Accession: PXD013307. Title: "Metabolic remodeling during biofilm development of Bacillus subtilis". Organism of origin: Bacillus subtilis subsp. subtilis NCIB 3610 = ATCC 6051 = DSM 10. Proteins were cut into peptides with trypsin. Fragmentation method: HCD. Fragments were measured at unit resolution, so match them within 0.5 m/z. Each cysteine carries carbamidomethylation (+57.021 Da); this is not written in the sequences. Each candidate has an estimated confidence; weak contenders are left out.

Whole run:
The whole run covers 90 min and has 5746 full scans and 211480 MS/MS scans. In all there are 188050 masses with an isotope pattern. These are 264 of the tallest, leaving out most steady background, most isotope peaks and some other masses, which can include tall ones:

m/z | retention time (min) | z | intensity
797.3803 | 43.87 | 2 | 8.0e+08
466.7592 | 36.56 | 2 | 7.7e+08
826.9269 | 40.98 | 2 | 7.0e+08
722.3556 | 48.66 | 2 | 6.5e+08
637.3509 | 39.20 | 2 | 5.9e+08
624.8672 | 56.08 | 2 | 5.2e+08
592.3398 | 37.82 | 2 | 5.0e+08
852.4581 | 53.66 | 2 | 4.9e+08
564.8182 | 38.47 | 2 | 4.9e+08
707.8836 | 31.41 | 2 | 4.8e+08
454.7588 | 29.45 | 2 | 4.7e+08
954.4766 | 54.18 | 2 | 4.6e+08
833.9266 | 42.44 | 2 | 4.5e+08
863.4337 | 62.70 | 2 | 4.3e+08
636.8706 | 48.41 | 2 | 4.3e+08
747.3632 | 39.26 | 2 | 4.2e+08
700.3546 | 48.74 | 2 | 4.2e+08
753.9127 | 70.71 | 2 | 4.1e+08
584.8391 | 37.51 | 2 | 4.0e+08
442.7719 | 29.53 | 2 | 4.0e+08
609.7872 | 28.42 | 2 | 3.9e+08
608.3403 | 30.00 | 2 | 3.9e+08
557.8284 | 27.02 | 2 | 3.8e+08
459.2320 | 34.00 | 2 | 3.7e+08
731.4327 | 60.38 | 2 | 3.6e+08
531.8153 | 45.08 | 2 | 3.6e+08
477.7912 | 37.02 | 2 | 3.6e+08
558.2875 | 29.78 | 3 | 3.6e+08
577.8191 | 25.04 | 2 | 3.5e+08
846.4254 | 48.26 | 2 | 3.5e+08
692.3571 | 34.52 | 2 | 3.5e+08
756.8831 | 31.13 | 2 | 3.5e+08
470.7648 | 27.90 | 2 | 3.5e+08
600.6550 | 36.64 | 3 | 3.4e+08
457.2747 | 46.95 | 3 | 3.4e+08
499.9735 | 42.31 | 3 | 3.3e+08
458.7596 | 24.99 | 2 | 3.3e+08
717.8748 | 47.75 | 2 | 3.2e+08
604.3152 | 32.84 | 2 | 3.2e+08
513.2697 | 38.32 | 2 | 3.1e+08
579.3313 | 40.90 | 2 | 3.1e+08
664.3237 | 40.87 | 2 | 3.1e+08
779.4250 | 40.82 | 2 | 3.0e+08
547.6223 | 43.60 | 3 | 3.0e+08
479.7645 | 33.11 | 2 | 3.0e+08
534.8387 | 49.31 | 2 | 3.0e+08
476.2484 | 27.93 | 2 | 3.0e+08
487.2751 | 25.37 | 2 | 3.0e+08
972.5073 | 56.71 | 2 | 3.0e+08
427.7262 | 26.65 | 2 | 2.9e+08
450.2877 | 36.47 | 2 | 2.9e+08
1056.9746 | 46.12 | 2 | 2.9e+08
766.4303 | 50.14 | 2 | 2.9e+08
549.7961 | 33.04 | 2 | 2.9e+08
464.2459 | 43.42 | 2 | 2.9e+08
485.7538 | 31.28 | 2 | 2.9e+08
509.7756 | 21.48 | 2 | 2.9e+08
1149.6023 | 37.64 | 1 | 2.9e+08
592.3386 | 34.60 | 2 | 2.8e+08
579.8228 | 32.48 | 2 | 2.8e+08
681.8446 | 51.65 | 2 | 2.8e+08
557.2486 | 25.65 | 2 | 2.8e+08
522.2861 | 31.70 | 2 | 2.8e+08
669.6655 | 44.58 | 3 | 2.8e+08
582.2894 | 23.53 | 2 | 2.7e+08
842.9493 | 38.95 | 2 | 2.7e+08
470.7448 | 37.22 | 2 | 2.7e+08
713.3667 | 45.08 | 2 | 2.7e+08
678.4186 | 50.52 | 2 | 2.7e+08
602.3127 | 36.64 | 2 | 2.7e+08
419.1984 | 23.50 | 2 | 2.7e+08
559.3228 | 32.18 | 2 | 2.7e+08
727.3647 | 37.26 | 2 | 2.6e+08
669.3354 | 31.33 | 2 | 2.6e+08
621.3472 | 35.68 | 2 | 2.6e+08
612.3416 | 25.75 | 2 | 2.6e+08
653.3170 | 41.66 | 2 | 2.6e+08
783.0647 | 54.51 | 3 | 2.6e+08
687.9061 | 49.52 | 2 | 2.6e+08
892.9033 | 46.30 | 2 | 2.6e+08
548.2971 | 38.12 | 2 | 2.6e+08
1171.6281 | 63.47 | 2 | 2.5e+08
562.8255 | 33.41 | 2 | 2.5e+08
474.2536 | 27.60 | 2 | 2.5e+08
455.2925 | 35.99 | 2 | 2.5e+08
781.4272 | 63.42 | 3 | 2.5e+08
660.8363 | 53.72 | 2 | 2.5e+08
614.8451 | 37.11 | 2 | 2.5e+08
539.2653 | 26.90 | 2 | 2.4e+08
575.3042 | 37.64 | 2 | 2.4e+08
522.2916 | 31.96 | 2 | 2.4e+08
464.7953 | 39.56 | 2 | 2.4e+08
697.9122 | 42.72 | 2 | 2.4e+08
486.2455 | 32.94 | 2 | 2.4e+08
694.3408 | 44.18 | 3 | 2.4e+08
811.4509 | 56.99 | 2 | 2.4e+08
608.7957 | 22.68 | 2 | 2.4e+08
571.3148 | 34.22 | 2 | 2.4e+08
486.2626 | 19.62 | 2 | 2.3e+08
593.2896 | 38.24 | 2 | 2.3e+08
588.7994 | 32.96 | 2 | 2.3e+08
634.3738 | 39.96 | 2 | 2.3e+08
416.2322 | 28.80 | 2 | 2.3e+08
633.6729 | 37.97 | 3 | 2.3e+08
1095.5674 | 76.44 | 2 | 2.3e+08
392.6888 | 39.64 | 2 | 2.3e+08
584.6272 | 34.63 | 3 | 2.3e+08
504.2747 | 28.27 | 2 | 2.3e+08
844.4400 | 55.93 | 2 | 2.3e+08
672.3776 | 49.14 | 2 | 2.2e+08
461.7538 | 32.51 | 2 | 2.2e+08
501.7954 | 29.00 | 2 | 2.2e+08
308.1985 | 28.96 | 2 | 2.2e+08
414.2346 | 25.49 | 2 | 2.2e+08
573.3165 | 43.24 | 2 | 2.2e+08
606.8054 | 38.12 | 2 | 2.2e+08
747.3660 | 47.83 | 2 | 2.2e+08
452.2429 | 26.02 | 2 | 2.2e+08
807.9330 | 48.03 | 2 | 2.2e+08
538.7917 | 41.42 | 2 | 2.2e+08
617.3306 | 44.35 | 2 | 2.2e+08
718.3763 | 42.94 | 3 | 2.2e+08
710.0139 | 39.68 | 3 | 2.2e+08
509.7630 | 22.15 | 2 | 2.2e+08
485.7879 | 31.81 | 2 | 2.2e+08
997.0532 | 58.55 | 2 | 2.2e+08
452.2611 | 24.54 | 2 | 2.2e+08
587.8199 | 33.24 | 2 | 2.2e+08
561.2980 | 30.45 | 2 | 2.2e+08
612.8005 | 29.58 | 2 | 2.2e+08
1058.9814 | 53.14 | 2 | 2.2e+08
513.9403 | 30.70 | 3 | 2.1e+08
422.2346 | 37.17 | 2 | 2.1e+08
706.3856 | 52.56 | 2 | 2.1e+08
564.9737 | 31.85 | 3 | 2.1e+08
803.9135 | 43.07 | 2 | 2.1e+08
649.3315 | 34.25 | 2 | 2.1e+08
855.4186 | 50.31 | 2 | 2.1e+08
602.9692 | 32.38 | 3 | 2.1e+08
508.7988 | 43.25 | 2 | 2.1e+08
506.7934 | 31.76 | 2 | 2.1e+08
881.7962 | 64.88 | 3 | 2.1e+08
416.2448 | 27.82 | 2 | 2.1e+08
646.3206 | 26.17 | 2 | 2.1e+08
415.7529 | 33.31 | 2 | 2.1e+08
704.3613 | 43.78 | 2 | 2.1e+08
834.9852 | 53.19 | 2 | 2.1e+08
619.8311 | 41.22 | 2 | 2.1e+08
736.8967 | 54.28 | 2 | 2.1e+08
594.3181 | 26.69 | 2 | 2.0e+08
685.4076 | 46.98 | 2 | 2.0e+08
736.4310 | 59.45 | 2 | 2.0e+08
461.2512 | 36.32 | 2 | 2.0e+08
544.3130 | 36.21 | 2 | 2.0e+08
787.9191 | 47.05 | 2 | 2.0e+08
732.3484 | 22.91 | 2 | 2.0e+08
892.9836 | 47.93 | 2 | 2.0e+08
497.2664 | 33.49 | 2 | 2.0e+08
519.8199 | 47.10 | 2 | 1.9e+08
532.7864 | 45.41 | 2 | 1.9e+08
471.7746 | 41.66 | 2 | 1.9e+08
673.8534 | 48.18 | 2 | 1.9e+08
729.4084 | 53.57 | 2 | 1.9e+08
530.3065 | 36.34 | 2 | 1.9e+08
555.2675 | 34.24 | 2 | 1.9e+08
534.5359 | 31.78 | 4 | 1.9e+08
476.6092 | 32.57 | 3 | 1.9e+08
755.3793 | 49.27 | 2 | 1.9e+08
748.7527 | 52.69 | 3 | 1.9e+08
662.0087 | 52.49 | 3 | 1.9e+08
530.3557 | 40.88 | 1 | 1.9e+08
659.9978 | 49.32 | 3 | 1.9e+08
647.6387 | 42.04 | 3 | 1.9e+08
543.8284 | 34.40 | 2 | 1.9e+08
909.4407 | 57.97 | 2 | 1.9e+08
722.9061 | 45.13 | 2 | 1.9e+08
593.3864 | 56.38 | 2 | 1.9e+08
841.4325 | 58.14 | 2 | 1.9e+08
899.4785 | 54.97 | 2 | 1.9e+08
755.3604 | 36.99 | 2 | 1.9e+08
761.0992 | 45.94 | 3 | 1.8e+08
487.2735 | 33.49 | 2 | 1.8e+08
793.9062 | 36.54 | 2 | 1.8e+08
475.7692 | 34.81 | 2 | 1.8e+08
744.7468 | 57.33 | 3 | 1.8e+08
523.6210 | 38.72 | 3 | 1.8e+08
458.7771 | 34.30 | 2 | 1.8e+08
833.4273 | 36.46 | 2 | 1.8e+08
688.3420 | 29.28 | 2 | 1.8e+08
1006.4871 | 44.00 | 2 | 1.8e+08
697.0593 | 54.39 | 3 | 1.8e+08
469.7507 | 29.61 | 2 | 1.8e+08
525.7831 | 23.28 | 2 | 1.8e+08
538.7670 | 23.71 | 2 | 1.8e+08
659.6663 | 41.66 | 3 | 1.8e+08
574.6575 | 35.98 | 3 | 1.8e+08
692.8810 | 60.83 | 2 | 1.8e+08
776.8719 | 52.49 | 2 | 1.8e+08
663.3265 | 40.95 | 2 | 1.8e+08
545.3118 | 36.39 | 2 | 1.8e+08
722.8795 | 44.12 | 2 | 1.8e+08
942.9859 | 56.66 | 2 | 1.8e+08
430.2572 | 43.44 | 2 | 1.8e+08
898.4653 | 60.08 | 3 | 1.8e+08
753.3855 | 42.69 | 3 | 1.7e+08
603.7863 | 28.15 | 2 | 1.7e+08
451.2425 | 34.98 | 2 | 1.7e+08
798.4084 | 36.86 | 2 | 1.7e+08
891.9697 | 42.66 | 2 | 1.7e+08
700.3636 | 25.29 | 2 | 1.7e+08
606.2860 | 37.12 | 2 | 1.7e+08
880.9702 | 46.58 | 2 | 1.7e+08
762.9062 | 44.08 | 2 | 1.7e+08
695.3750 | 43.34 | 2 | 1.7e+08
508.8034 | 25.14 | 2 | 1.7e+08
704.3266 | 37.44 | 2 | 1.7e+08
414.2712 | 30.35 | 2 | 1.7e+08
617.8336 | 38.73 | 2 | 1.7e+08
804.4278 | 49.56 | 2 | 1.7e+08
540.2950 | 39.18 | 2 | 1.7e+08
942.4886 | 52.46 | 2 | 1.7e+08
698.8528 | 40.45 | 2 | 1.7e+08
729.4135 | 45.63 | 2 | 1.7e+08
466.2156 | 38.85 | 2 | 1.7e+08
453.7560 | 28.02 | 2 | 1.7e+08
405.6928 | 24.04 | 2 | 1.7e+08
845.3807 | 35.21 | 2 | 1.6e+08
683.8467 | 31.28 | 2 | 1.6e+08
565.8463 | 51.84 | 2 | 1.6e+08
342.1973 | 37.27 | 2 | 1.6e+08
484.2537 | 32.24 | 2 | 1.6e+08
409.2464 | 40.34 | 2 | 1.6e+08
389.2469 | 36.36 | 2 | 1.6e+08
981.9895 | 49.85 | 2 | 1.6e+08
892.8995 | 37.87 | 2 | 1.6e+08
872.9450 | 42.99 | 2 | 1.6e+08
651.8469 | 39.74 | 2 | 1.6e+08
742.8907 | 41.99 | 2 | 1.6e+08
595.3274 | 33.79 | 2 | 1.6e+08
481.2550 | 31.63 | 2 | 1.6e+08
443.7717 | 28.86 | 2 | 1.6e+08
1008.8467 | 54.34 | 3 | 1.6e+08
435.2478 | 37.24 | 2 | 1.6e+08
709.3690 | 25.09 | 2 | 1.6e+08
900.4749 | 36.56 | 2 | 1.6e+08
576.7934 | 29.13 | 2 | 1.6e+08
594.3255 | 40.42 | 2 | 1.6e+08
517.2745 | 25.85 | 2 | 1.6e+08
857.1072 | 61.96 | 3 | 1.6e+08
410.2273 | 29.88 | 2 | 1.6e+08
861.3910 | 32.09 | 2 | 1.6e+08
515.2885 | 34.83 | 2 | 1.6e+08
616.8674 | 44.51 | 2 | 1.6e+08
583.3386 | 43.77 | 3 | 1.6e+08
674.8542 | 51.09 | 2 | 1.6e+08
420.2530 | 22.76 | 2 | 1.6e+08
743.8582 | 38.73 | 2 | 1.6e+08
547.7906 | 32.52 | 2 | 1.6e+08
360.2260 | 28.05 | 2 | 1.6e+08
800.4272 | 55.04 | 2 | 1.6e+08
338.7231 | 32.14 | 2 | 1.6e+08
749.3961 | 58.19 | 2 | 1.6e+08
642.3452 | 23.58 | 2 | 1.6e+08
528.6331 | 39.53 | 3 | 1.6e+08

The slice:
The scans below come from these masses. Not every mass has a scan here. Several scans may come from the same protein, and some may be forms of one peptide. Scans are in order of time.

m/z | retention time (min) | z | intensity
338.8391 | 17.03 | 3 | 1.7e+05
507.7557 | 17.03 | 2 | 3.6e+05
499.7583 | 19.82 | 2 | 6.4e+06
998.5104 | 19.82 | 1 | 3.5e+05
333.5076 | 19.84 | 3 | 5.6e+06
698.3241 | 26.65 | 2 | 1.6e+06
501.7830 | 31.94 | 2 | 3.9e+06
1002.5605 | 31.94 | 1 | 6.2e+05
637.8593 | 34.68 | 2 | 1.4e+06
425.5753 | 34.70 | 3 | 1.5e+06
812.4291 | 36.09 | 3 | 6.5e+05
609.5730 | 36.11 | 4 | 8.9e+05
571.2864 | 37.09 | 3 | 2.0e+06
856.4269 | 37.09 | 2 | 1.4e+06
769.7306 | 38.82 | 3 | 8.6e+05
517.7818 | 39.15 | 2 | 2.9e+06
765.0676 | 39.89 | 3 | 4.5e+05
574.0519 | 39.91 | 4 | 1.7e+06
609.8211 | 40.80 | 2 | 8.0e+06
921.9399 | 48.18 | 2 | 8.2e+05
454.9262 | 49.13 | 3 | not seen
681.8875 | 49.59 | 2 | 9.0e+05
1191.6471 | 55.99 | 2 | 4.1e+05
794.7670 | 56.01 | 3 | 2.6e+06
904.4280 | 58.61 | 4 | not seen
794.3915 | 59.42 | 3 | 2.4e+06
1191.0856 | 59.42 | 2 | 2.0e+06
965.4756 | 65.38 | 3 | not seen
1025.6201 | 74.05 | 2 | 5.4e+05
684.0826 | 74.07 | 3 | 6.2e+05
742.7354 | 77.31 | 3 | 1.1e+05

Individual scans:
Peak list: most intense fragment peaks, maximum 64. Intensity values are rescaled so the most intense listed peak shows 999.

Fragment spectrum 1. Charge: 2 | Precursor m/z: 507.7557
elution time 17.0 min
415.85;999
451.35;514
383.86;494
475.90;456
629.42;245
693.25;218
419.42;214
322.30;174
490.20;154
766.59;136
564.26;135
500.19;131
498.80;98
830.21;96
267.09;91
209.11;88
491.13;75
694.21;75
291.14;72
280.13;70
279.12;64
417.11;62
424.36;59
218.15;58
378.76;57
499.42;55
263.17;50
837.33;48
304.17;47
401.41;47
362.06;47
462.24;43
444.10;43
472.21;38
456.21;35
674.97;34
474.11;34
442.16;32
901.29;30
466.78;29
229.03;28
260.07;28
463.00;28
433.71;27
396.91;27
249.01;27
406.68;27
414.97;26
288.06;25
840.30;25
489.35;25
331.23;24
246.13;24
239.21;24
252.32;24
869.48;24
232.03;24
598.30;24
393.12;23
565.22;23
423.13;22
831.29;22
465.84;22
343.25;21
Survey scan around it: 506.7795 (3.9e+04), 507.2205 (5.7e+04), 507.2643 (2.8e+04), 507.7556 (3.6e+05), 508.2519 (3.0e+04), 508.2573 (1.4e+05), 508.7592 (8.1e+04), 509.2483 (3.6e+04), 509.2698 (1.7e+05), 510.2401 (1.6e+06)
Putative IDs: {"IAHEM[Oxidation]IER": 0.99}
Protein: Bifunctional protein PyrR (pyrR, P39765)
Peak annotations: b3 (322.30) | y6^2+ (415.85) | y3 (417.11) | y7^2+ or b4 (451.35) | p-18^2+ (498.80) | y4 (564.26) | y4 M+1 (565.22) | b5 (598.30) | y5 (693.25) | y5 M+1 (694.21) | y6 (830.21) | y6 M+1 (831.29) | b7 (840.30) | y7 (901.29)

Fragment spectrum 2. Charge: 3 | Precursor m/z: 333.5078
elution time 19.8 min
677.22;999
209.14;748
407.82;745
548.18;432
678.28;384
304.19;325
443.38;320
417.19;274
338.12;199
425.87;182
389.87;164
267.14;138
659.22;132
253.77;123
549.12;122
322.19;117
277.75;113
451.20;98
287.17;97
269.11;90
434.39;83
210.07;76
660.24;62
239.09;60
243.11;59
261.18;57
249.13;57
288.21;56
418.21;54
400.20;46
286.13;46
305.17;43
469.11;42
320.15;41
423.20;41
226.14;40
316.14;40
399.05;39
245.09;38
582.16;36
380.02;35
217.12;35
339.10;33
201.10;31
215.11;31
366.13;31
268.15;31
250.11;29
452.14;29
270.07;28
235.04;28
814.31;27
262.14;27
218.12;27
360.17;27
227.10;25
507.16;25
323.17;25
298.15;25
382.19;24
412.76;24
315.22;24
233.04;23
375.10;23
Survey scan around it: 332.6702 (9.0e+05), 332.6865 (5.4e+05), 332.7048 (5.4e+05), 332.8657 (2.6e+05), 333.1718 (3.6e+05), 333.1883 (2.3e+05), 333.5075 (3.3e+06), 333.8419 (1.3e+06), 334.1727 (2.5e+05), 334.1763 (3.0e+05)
Compared with scan 1, the neutral mass is about 16.00 Da lighter. The peaks in common include scan 1's b3 and y3. Moved by the same mass, divided by the ion's charge: that scan's b5 to 582.16, y4 to 548.18, y5 to 677.22, y6 to 814.31, y6^2+ to 407.82.
Putative IDs: {"IAHEMIER": 0.99}
Protein: Bifunctional protein PyrR (pyrR, P39765)
Peak annotations: y3^2+ (209.14) | y2-18 (286.13) | y2-17 (287.17) | y2 (304.19) | b3 (322.19) | y6^2+ (407.82) | y3 (417.19) | y3 M+1 (418.21) | y7-18^2+ (434.39) | y7^2+ (443.38) | b4 (451.20) | b4 M+1 (452.14) | y4 (548.18) | y4 M+1 (549.12) | b5 (582.16) | y5 (677.22) | y5 M+1 (678.28) | y6 (814.31)

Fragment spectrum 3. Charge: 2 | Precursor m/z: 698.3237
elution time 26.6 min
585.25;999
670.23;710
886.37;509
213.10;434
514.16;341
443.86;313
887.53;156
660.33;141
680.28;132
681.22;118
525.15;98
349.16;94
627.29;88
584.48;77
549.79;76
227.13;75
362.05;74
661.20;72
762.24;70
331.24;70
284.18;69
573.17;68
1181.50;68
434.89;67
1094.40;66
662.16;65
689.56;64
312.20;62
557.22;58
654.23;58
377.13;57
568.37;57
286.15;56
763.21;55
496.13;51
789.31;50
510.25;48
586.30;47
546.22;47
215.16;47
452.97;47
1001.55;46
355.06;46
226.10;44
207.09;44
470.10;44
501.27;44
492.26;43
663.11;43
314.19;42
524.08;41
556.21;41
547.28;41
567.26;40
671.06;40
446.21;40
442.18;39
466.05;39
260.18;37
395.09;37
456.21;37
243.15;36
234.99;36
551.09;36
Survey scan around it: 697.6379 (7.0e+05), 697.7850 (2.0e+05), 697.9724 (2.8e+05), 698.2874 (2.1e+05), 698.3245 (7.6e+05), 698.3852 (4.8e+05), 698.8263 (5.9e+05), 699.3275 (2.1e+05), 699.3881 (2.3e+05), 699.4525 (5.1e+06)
Putative IDs: {"[Gln->pyro-Glu]-QGEPDPESNQALK": 0.99}
Protein: Probable transcriptional regulatory protein YeeI (yeeI, O31509)
Peak annotations: y2-17 (243.15) | y2 (260.18) | y3-17 (314.19) | y3 (331.24) | b4-18 (377.13) | b4 (395.09) | y4-17 (442.18) | y8^2+ (443.86) | b5 (510.25) | y5-17 (556.21) | y5 (573.17) | y6 (660.33) | y6 M+1 (661.20) | y7 (789.31) | y8 (886.37) | y8 M+1 (887.53) | y9 (1001.55)

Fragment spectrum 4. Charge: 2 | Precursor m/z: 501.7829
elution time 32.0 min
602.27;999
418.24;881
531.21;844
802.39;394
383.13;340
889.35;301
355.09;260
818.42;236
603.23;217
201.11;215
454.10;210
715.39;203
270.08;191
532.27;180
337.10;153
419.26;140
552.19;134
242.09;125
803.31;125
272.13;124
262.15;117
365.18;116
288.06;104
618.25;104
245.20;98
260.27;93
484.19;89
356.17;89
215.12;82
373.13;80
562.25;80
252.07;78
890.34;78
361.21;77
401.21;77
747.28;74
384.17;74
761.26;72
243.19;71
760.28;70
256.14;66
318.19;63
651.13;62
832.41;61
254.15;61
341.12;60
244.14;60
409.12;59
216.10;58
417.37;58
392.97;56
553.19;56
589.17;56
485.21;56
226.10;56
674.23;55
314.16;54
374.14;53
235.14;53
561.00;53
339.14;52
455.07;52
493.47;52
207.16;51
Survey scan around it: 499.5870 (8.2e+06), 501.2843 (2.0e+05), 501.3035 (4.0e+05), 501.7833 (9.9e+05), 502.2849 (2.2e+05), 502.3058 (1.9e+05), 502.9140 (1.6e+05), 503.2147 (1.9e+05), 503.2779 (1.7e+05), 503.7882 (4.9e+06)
Putative IDs: {"EASLALGVSR": 0.99}
Protein: Probable ABC transporter permease protein YqgI (yqgI, P46340)
Peak annotations: b2 (201.11) | y2 (262.15) | b3-18 (270.08) | b3 (288.06) | y3 (361.21) | a4 (373.13) | b4-18 (383.13) | y4 (418.24) | y4 M+1 (419.26) | b5-18 (454.10) | b5-18 M+1 (455.07) | y5 (531.21) | y5 M+1 (532.27) | y6 (602.27) | y6 M+1 (603.23) | y7 (715.39) | y8 (802.39) | y8 M+1 (803.31)

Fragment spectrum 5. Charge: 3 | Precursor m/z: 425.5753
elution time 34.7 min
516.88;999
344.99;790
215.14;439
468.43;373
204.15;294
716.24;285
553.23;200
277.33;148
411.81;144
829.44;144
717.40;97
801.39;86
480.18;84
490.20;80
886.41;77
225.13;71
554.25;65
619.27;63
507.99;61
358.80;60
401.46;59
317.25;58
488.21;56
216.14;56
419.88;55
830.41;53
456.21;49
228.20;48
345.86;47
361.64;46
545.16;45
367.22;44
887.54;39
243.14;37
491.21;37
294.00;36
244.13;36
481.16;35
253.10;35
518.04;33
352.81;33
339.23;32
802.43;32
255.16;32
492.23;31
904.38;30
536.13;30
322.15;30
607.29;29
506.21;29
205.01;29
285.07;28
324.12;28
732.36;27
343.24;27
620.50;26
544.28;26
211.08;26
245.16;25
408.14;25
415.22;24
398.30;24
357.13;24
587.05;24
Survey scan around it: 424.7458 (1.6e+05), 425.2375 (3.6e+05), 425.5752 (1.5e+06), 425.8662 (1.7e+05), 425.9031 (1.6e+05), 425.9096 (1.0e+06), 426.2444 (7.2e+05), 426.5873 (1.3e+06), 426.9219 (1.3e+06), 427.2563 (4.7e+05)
Putative IDs: {"ELPIRADYIGK": 0.99}
Protein: Bifunctional protein PyrR (pyrR, P39765)
Peak annotations: y2 (204.15) | a2 (215.14) | b2 (243.14) | y3 (317.25) | y9^3+ (344.99) | y7^2+ (411.81) | y8^2+ (468.43) | y4 or b8^2+ (480.18) | y9^2+ (516.88)

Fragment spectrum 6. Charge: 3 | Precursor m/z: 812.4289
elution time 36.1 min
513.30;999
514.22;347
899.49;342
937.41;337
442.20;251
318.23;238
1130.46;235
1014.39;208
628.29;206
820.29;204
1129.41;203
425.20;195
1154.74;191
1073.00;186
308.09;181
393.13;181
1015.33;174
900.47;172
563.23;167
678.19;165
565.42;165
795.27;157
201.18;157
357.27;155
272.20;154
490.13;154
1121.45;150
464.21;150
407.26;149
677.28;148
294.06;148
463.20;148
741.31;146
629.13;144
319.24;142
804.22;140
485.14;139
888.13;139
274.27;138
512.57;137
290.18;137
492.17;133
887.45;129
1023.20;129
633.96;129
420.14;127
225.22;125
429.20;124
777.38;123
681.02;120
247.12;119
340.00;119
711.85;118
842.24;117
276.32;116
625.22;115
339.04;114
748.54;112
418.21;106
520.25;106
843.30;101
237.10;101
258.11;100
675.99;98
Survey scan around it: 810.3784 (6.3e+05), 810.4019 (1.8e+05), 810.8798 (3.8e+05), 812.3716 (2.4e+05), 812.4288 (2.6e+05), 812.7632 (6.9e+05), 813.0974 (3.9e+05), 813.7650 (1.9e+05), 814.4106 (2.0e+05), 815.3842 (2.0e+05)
Putative IDs: {"KYTAVVHGLISHDDGTIDAPIGR": 0.99}
Protein: Uncharacterized RNA pseudouridine synthase YlyB (ylyB, Q45480)
Peak annotations: b3 (393.13) | y4-17 (425.20) | y4 (442.20) | b4 (464.21) | y5 (513.30) | y5 M+1 (514.22) | b5 (563.23) | y11^2+ (565.42) | y6 (628.29) | y12^2+ (633.96) | y13^2+ (677.28) | b13^2+ (711.85) | y7 (741.31) | y17^2+ (887.45) | y9 (899.49) | y9 M+1 (900.47) | y18^2+ (937.41) | y10 (1014.39) | y21^2+ (1073.00) | y11 (1129.41)

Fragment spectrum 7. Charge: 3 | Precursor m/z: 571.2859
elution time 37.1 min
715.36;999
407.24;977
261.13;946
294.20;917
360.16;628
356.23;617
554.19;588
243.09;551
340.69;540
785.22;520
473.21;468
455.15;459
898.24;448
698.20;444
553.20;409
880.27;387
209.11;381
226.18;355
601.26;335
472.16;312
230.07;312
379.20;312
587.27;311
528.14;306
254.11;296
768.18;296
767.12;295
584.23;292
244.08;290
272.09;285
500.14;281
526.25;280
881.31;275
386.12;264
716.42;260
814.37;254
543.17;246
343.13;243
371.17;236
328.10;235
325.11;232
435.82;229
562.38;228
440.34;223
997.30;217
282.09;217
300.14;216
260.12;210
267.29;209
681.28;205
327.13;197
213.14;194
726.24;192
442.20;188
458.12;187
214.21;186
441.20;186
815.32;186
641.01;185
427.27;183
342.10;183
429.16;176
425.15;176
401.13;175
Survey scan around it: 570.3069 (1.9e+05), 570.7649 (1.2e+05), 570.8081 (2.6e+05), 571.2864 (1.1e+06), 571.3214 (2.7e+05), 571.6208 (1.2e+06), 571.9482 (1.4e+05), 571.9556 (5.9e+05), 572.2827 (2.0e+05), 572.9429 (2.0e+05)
Putative IDs: {"NDMAHESLVNQLVNK": 0.99}
Protein: Uncharacterized RNA pseudouridine synthase YlyB (ylyB, Q45480)
Peak annotations: b2 (230.07) | y2-18 (243.09) | y2 (261.13) | y3-17 or b3-18 (343.13) | y3 (360.16) | y4 (473.21) | y5 (601.26) | y11^2+ (641.01) | b6 (698.20) | y6 (715.36) | y6 M+1 (716.42) | b13^2+ (726.24) | b7 (785.22) | y7 (814.37) | b8 (898.24) | b9 (997.30)

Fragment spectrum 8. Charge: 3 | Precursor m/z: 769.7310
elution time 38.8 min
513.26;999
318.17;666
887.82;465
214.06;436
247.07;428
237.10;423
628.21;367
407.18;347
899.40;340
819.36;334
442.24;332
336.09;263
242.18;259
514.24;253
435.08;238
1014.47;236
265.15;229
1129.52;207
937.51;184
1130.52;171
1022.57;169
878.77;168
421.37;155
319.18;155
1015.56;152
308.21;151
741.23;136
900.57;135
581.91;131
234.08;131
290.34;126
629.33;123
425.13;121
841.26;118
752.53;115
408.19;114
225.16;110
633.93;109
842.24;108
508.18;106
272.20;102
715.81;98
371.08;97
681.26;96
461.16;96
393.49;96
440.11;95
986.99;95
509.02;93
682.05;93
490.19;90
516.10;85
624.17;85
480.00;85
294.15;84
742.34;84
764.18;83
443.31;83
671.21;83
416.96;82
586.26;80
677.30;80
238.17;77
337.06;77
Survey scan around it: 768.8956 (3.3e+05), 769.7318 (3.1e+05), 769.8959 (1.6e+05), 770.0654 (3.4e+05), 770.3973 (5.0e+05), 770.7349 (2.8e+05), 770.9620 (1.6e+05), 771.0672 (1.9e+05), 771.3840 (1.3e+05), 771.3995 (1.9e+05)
Compared with scan 6, this peptide measures about 128.09 Da lighter. Shared peaks include scan 6's y6, y7, y9, y10, y11, y12^2+, y13^2+ and y17^2+. Moved by the same mass: scan 6's b3 to 265.15 (b2 here), b4 to 336.09 (b3 here), b5 to 435.08 (b4 here).
Putative IDs: {"YTAVVHGLISHDDGTIDAPIGR": 0.99}
Protein: Uncharacterized RNA pseudouridine synthase YlyB (ylyB, Q45480)
Peak annotations: y2-18 (214.06) | a2 (237.10) | b2-18 (247.07) | b2 (265.15) | b3-18 (318.17) | b3 (336.09) | a4 (407.18) | b8^2+ (421.37) | b4 (435.08) | y4 (442.24) | y4 M+1 (443.31) | y5 (513.26) | y5 M+1 (514.24) | y6 (628.21) | y6 M+1 (629.33) | y12^2+ (633.93) | b6 (671.21) | y13^2+ (677.30) | y7 (741.23) | y7 M+1 (742.34) | y16^2+ (819.36) | y17^2+ (887.82) | y9 (899.40) | y9 M+1 (900.57) | y19^2+ (986.99) | y10 (1014.47) | y10 M+1 (1015.56) | y11 (1129.52) | y11 M+1 (1130.52)

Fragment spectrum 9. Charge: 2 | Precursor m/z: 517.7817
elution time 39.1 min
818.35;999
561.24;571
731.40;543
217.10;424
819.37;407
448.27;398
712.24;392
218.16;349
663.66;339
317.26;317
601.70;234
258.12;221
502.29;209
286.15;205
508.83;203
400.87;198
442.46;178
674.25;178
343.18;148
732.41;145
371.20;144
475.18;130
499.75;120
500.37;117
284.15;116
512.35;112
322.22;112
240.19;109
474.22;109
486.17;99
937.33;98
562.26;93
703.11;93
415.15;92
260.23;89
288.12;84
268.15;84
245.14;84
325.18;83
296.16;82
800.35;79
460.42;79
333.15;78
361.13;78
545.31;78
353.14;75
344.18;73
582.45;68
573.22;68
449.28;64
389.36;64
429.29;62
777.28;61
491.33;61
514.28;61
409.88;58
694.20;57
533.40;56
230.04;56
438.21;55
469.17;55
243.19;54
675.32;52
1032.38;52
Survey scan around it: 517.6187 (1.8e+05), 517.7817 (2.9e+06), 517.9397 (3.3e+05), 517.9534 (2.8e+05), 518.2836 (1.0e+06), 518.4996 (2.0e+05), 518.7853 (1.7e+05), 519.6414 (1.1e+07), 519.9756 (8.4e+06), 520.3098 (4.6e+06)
Putative IDs: {"DTSGLLMVAK": 0.99}
Protein: Uncharacterized RNA pseudouridine synthase YlyB (ylyB, Q45480)
Peak annotations: b2 (217.10) | y2 (218.16) | b3-18 (286.15) | y3 (317.26) | a4 (333.15) | b4-18 (343.18) | b4 (361.13) | y8^2+ (409.88) | y4 (448.27) | y4 M+1 (449.28) | y9^2+ (460.42) | b5 (474.22) | p-18^2+ (508.83) | y5 (561.24) | y5 M+1 (562.26) | y7 (731.40) | y7 M+1 (732.41) | y8 (818.35) | y8 M+1 (819.37)

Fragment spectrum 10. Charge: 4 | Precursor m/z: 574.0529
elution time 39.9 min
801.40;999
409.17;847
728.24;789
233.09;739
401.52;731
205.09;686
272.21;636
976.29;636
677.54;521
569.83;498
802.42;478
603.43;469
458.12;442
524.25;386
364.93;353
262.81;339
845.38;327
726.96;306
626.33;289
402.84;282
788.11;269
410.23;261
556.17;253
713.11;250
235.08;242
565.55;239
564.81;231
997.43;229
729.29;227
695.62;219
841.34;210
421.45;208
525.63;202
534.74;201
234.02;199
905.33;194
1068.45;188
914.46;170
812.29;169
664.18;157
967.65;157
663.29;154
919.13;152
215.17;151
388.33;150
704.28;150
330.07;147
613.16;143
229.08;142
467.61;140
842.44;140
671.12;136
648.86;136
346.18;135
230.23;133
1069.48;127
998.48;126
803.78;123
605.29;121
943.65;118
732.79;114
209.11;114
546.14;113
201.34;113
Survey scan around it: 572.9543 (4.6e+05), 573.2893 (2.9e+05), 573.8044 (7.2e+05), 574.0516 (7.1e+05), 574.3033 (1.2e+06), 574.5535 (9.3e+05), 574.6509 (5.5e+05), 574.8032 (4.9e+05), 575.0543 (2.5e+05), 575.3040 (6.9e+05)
Putative IDs: {"KTIDFNGQALHAGVLGFDHPR": 0.99}
Protein: Uncharacterized RNA pseudouridine synthase YlyB (ylyB, Q45480)
Peak annotations: y3^2+ (205.09) | y4^2+ (262.81) | y2 (272.21) | y6^2+ (364.93) | y3 (409.17) | y3 M+1 (410.23) | y7^2+ (421.45) | b4 (458.12) | y4 (524.25) | y10^2+ (534.74) | p-18^4+ (569.83) | y11^2+ (603.43) | b5 (605.29) | b12^2+ (648.86) | y5 (671.12) | b13^2+ (677.54) | y13^2+ (695.62) | b14^2+ (726.96) | y6 (728.24) | y6 M+1 (729.29) | y15^2+ (788.11) | b16^2+ (812.29) | y7 (841.34) | y7 M+1 (842.44) | y16^2+ (845.38) | y18^2+ (976.29) | y9 (997.43) | y9 M+1 (998.48) | y10 (1068.45) | y10 M+1 (1069.48)

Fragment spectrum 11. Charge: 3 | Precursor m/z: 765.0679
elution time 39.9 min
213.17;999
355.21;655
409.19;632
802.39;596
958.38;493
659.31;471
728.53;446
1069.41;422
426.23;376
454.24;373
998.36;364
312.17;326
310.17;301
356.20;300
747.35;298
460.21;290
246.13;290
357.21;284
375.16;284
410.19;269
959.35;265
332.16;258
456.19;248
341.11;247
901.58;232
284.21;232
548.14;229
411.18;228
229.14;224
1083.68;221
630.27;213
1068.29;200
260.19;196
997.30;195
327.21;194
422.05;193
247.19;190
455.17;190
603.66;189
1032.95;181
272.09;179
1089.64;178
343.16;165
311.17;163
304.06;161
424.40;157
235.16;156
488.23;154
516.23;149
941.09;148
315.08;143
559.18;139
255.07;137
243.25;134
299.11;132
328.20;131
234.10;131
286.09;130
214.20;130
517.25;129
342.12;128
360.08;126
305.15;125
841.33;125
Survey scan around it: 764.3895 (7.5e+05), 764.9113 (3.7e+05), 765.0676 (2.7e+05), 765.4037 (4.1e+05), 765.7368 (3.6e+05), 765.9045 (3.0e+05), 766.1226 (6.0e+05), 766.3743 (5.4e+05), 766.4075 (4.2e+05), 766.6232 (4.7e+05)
Same neutral mass as scan 10, at another charge and at about the same time. Shared peaks include that scan's y2, y3, y6, y7 and y11^2+.
Putative IDs: {"KTIDFNGQALHAGVLGFDHPR": 0.99}
Protein: Uncharacterized RNA pseudouridine synthase YlyB (ylyB, Q45480)
Peak annotations: b2-17 (213.17) | y2 (272.09) | b3 (343.16) | y3 (409.19) | b9^2+ (488.23) | y11^2+ (603.66) | y6 (728.53) | y7 (841.33) | y19^2+ (1032.95)

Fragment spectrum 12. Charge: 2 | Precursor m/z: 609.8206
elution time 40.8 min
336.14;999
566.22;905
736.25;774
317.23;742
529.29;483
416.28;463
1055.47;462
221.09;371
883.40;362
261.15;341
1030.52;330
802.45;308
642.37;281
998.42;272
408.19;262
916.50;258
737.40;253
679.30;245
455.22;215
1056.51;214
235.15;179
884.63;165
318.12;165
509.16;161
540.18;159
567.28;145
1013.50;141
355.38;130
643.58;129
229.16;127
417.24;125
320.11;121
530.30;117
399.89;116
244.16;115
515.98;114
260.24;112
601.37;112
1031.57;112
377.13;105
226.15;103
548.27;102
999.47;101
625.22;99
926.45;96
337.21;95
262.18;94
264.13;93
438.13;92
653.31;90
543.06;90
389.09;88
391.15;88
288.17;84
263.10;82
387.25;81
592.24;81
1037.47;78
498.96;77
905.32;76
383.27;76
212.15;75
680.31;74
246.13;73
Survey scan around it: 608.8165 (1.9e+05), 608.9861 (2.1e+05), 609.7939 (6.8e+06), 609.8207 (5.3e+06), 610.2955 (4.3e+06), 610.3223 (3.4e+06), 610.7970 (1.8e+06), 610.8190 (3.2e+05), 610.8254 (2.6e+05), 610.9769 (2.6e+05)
Putative IDs: {"GMNNCILVGIK": 0.99}
Protein: Bifunctional protein PyrR (pyrR, P39765)
Peak annotations: y2 (260.24) | y3 (317.23) | a4 (389.09) | y4 (416.28) | y9^2+ (515.98) | y5 (529.29) | y5 M+1 (530.30) | y6 (642.37) | y7 (802.45) | y8 (916.50) | y9-17 (1013.50) | y9 (1030.52) | y9 M+1 (1031.57) | b10-17 (1055.47) | b10-17 M+1 (1056.51)

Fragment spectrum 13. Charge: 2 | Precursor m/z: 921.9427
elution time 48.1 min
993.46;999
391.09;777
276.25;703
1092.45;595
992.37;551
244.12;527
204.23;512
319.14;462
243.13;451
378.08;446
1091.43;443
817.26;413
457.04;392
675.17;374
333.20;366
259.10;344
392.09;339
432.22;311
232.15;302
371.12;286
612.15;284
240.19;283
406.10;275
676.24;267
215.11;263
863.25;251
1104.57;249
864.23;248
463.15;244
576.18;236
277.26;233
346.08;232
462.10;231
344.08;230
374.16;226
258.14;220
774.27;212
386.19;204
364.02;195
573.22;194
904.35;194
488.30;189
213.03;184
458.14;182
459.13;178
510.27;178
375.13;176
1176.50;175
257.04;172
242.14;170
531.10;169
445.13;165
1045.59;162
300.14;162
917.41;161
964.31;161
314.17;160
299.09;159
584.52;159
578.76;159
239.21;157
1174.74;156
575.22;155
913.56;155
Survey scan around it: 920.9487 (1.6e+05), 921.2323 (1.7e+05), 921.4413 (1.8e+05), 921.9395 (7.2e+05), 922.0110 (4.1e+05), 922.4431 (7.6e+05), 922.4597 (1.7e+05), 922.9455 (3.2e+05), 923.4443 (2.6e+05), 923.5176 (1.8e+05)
Putative IDs: {"FQDFTLVECQLETGR": 0.99}
Protein: Uncharacterized RNA pseudouridine synthase YlyB (ylyB, Q45480)
Peak annotations: y2-17 (215.11) | y2 (232.15) | b2-18 (258.14) | b2-17 (259.10) | b2 (276.25) | y3 (333.20) | b3-17 (374.16) | b3 (391.09) | y7^2+ (432.22) | y4-17 (445.13) | y4 (462.10) | a4 (510.27) | y5 (575.22) | y7 (863.25) | y8 (992.37) | y9 (1091.43)

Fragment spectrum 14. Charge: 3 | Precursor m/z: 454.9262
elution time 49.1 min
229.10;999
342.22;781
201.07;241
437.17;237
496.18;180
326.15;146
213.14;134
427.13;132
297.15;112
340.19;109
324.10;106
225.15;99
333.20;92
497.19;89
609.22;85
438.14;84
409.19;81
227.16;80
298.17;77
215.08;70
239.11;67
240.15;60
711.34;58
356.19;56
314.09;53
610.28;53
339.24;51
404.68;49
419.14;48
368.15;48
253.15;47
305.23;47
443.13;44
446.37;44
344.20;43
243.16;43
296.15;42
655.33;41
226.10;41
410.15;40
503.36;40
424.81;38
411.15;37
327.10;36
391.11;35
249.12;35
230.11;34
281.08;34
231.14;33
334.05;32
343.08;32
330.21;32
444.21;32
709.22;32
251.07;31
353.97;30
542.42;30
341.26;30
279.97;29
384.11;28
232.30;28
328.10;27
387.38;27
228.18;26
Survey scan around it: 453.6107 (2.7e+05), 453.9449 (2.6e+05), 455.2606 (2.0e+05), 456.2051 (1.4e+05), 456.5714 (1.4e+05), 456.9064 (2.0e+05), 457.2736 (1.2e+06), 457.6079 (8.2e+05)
Putative IDs: {"VILVDDVLYTGR": 0.99}
Protein: Bifunctional protein PyrR (pyrR, P39765)
Peak annotations: b2 (213.14) | b3 (326.15) | y3 (333.20) | y4 (496.18) | y5 (609.22) | b6 (655.33)

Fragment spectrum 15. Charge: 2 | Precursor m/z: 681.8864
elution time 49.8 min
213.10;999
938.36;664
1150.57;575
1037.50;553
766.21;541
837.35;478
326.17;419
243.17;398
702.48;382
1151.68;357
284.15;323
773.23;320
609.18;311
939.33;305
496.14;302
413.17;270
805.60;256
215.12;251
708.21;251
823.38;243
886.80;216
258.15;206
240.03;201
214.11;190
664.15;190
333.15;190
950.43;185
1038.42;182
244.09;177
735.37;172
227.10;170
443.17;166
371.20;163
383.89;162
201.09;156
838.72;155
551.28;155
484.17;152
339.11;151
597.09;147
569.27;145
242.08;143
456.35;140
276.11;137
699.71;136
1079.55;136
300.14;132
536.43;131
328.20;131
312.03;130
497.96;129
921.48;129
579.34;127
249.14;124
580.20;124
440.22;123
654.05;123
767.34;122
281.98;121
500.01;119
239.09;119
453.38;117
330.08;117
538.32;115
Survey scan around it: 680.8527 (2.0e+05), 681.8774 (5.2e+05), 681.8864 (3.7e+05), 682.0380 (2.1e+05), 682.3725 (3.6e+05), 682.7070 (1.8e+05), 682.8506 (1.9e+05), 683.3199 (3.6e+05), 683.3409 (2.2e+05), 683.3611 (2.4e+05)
Same neutral mass as scan 14, at another charge. The peaks in common include that scan's b2, b3, y3, y4 and y5.
Putative IDs: {"VILVDDVLYTGR": 0.99}
Protein: Bifunctional protein PyrR (pyrR, P39765)
Peak annotations: b2 (213.10) | b3 (326.17) | y3 (333.15) | y4 (496.14) | y5 (609.18) | y6 (708.21) | y7 (823.38) | y8 (938.36) | y8 M+1 (939.33) | y9 (1037.50) | y9 M+1 (1038.42) | y10 (1150.57) | y10 M+1 (1151.68)

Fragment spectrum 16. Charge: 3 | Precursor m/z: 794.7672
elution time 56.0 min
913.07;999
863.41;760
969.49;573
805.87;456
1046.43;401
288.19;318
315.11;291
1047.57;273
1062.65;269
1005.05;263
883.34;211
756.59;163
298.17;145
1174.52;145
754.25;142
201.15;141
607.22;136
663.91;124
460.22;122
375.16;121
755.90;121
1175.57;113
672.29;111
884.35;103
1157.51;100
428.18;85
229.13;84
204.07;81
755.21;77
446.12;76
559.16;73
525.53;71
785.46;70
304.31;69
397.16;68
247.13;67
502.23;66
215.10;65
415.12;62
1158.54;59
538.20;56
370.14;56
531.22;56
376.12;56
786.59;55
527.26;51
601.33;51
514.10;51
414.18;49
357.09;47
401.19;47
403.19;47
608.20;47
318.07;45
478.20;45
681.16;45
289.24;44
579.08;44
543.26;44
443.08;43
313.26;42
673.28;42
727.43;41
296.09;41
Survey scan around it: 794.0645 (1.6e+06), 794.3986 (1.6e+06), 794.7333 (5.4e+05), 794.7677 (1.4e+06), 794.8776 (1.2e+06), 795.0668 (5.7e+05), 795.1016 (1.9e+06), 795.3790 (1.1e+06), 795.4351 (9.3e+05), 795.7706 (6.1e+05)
Putative IDs: {"AGMDALVDVGRPSSIQLAVLVDR": 0.99}
Protein: Bifunctional protein PyrR (pyrR, P39765)
Peak annotations: b4-18 (357.09) | b4 (375.16) | b5-18 (428.18) | b5 (446.12) | y4 (502.23) | b11^2+ (543.26) | b6 (559.16) | y5 (601.33) | y6 (672.29) | y6 M+1 (673.28) | y13^2+ (727.43) | y14^2+ (755.90) | y7 (785.46) | y15^2+ (805.87) | y16^2+ (863.41) | y18^2+ (969.49) | y19^2+ (1005.05)

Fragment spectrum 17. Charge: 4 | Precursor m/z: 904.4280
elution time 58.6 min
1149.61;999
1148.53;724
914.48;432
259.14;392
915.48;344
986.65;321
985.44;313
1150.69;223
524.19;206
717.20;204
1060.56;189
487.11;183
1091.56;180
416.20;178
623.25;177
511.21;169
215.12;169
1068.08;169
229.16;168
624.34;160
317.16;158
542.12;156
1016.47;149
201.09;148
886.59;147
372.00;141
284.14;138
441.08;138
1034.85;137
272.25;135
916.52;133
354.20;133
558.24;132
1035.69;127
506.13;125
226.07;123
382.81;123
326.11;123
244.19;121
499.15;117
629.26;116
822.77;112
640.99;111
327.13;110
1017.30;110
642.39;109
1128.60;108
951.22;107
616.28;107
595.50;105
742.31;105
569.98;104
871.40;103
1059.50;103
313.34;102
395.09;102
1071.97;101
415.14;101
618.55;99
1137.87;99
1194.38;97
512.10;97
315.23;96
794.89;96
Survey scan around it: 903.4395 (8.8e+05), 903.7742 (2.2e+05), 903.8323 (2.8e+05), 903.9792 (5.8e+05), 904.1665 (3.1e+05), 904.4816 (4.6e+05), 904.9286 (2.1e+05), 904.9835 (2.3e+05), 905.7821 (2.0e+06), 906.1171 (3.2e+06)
Putative IDs: {"GGAEENYDELRYEGFGPNGSMIIVDALTNNVNR": 0.90}
Protein: Probable transcriptional regulatory protein YeeI (yeeI, O31509)
Peak annotations: b4 (315.23) | b6 (558.24) | y5 (616.28) | y6 (717.20) | y17^2+ (914.48) | y9 or y19^2+ (1016.47) | b20^2+ (1071.97) | b21-18^2+ (1128.60) | b22^2+ (1194.38)

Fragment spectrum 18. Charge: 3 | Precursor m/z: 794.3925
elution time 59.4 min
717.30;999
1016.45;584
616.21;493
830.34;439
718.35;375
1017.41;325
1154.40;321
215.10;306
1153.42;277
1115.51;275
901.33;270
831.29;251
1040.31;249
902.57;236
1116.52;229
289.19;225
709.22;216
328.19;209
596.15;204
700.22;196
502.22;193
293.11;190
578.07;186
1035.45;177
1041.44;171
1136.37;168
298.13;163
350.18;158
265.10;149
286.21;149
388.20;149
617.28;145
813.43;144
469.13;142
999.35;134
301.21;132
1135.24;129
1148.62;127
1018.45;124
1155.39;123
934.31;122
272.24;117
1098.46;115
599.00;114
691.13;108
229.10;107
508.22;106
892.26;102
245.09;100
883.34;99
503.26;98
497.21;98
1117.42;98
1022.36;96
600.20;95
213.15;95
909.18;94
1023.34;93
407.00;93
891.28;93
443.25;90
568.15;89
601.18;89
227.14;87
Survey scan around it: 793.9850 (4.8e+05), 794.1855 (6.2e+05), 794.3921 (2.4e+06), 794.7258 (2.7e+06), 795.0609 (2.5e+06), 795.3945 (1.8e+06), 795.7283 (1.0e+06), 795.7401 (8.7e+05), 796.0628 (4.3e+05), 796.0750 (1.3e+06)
Putative IDs: {"YEGFGPNGSMIIVDALTNNVNR": 0.99}
Protein: Probable transcriptional regulatory protein YeeI (yeeI, O31509)
Peak annotations: a2 (265.10) | y2 (289.19) | b2 (293.11) | y3 (388.20) | a4 (469.13) | b4 (497.21) | y4 (502.22) | b11-18^2+ (568.15) | y5 (616.21) | y5 M+1 (617.28) | y6-17 (700.22) | y6 (717.30) | y6 M+1 (718.35) | y7 (830.34) | y7 M+1 (831.29) | b17^2+ or y8-18 (883.34) | b9-18 (891.28) | b9-17 (892.26) | y8 (901.33) | y9 (1016.45) | y9 M+1 (1017.41) | b10-18 (1022.36) | b10 (1040.31) | b10 M+1 (1041.44) | y10-17 (1098.46) | y10 (1115.51) | y10 M+1 (1116.52) | b11 (1153.42)

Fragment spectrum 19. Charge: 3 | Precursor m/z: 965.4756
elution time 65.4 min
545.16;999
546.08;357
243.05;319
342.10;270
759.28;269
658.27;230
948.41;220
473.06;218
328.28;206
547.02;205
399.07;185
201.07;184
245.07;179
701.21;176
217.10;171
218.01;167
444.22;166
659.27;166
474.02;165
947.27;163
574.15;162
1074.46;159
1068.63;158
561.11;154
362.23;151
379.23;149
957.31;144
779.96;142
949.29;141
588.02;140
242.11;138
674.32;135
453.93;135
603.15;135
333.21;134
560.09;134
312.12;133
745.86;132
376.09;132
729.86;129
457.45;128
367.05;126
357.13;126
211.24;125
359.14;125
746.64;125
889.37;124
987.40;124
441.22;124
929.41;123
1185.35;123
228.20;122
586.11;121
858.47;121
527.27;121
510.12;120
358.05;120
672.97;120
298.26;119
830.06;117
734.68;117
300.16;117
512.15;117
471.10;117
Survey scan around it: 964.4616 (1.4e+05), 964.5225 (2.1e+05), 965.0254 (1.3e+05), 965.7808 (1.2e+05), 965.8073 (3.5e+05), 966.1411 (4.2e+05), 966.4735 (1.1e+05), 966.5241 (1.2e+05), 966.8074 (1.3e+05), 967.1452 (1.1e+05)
Putative IDs: {"NAGVEEFTVAELTM[Oxidation]LAQSEVTLPDDAK": 0.90}
Protein: Probable transcriptional regulatory protein YeeI (yeeI, O31509)
Peak annotations: y2-17 (201.07) | b3 (243.05) | y3 (333.21) | b4 (342.10) | b5 (471.10) | y5 (545.16) | y5 M+1 (546.08) | y6 (658.27) | y7 (759.28) | y8 (858.47) | b9-18 (929.41) | b9 (947.27) | y9 (987.40) | b20^2+ (1068.63) | y10 (1074.46)

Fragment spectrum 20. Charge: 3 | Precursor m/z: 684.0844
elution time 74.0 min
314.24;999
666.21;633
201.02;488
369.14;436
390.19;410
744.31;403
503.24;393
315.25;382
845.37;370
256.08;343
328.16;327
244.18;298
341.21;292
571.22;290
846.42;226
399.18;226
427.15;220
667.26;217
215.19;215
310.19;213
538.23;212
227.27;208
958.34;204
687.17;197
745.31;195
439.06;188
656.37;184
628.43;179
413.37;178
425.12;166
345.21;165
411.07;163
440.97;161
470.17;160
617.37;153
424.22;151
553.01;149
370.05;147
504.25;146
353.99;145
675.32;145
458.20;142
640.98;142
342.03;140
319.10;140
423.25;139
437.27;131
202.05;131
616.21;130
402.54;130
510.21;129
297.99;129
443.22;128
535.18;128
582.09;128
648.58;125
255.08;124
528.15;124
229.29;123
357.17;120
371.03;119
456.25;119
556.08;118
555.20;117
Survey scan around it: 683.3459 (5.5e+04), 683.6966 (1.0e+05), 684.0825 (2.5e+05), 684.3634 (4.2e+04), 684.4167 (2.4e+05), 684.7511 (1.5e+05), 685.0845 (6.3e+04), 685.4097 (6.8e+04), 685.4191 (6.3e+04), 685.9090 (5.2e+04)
Putative IDs: {"TVLIPSAIPSIITGAILASGR": 0.99}
Protein: Probable ABC transporter permease protein YqgI (yqgI, P46340)
Peak annotations: b2 (201.02) | b3 (314.24) | y3 (319.10) | y4 (390.19) | a4 (399.18) | y9^2+ (423.25) | b4 (427.15) | y5 (503.24) | y5 M+1 (504.25) | y6 (616.21) | y13^2+ (628.43) | y7 (687.17) | y8 (744.31) | y8 M+1 (745.31) | y9 (845.37) | y9 M+1 (846.42)

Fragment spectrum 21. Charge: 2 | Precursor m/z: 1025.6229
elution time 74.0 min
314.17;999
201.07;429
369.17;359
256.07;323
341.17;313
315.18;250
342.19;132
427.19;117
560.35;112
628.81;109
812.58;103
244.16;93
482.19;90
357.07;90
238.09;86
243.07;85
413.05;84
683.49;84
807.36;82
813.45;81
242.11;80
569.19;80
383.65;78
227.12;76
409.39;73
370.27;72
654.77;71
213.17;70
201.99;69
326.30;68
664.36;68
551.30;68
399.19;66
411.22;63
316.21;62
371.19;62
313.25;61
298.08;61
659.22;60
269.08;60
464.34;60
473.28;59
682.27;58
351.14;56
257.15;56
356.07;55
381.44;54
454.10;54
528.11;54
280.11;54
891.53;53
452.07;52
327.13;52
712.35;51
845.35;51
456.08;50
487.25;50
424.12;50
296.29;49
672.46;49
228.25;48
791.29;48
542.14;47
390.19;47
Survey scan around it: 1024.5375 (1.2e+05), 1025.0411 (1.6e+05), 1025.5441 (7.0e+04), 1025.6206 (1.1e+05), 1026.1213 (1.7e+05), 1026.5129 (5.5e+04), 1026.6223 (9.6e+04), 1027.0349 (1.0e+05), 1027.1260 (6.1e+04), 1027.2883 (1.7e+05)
The same neutral mass as scan 20, in a different charge state and at about the same time. Recurring here: scan 20's b2, b3, b4, y4, y9 and y13^2+.
Putative IDs: {"TVLIPSAIPSIITGAILASGR": 0.85}
Protein: Probable ABC transporter permease protein YqgI (yqgI, P46340)
Peak annotations: b2 (201.07) | b3-18 (296.29) | b3 (314.17) | y4 (390.19) | a4 (399.19) | b4-18 (409.39) | b4 (427.19) | y13^2+ (628.81) | b7-18 (664.36) | b7 (682.27) | y17^2+ (812.58) | y9 (845.35)

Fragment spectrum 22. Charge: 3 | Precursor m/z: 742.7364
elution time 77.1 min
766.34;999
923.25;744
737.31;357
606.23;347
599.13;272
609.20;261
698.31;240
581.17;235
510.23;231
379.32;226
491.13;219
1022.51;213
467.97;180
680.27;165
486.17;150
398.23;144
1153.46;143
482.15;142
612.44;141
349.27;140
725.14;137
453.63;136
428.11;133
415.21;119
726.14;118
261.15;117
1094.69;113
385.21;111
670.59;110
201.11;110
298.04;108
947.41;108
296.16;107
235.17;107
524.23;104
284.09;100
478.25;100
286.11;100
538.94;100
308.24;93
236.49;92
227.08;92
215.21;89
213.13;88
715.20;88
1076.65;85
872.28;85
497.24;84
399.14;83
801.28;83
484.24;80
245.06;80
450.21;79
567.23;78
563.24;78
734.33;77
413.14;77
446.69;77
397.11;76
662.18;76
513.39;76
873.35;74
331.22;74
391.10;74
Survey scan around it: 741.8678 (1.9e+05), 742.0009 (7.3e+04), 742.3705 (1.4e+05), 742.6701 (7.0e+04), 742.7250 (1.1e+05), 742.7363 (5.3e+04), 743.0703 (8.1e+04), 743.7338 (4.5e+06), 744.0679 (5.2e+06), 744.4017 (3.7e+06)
Putative IDs: unidentified

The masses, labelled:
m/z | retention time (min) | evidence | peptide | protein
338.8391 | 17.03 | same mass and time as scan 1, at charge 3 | IAHEM[Oxidation]IER | pyrR
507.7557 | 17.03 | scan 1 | IAHEM[Oxidation]IER | pyrR
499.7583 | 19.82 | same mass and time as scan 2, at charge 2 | IAHEMIER | pyrR
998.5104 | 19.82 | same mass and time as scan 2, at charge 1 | IAHEMIER | pyrR
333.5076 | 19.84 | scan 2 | IAHEMIER | pyrR
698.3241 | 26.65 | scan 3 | [Gln->pyro-Glu]-QGEPDPESNQALK | yeeI
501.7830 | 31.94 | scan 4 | EASLALGVSR | yqgI
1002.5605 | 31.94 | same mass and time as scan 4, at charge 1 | EASLALGVSR | yqgI
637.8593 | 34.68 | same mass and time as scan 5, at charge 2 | ELPIRADYIGK | pyrR
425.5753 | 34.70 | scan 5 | ELPIRADYIGK | pyrR
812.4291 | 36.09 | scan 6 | KYTAVVHGLISHDDGTIDAPIGR | ylyB
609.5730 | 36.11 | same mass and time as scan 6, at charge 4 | KYTAVVHGLISHDDGTIDAPIGR | ylyB
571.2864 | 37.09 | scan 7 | NDMAHESLVNQLVNK | ylyB
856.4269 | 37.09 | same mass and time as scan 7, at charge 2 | NDMAHESLVNQLVNK | ylyB
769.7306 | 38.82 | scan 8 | YTAVVHGLISHDDGTIDAPIGR | ylyB
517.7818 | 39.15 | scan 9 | DTSGLLMVAK | ylyB
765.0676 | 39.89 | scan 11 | KTIDFNGQALHAGVLGFDHPR | ylyB
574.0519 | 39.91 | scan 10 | KTIDFNGQALHAGVLGFDHPR | ylyB
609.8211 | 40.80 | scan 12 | GMNNCILVGIK | pyrR
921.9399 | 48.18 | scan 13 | FQDFTLVECQLETGR | ylyB
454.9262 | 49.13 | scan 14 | VILVDDVLYTGR | pyrR
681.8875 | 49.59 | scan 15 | VILVDDVLYTGR | pyrR
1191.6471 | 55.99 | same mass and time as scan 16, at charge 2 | AGMDALVDVGRPSSIQLAVLVDR | pyrR
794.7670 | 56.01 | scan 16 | AGMDALVDVGRPSSIQLAVLVDR | pyrR
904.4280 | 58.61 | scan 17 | GGAEENYDELRYEGFGPNGSMIIVDALTNNVNR | yeeI
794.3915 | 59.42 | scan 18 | YEGFGPNGSMIIVDALTNNVNR | yeeI
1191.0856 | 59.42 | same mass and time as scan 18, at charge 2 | YEGFGPNGSMIIVDALTNNVNR | yeeI
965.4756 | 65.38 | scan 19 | NAGVEEFTVAELTM[Oxidation]LAQSEVTLPDDAK | yeeI
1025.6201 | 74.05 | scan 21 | TVLIPSAIPSIITGAILASGR | yqgI
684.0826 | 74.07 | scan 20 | TVLIPSAIPSIITGAILASGR | yqgI
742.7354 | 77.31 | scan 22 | unknown | -

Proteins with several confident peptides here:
- Scans 1, 2, 5, 12, 14, 15 and 16: 5 peptides of Bifunctional protein PyrR (pyrR, P39765). These scans cover residues 20-27, 30-40, 101-112, 116-138 and 142-152 of its 181 residues.
- Scans 3, 17, 18 and 19: 4 peptides of Probable transcriptional regulatory protein YeeI (yeeI, O31509). These scans cover residues 36-48, 73-105 and 186-212 of its 239 residues.
- Scans 4, 20 and 21: 2 peptides of Probable ABC transporter permease protein YqgI (yqgI, P46340). These scans cover residues 165-174 and 180-200 of its 294 residues.
- Scans 6, 7, 8, 9, 10, 11 and 13: 6 peptides of Uncharacterized RNA pseudouridine synthase YlyB (ylyB, Q45480). These scans cover residues 140-164, 169-191, 218-232 and 257-277 of its 303 residues.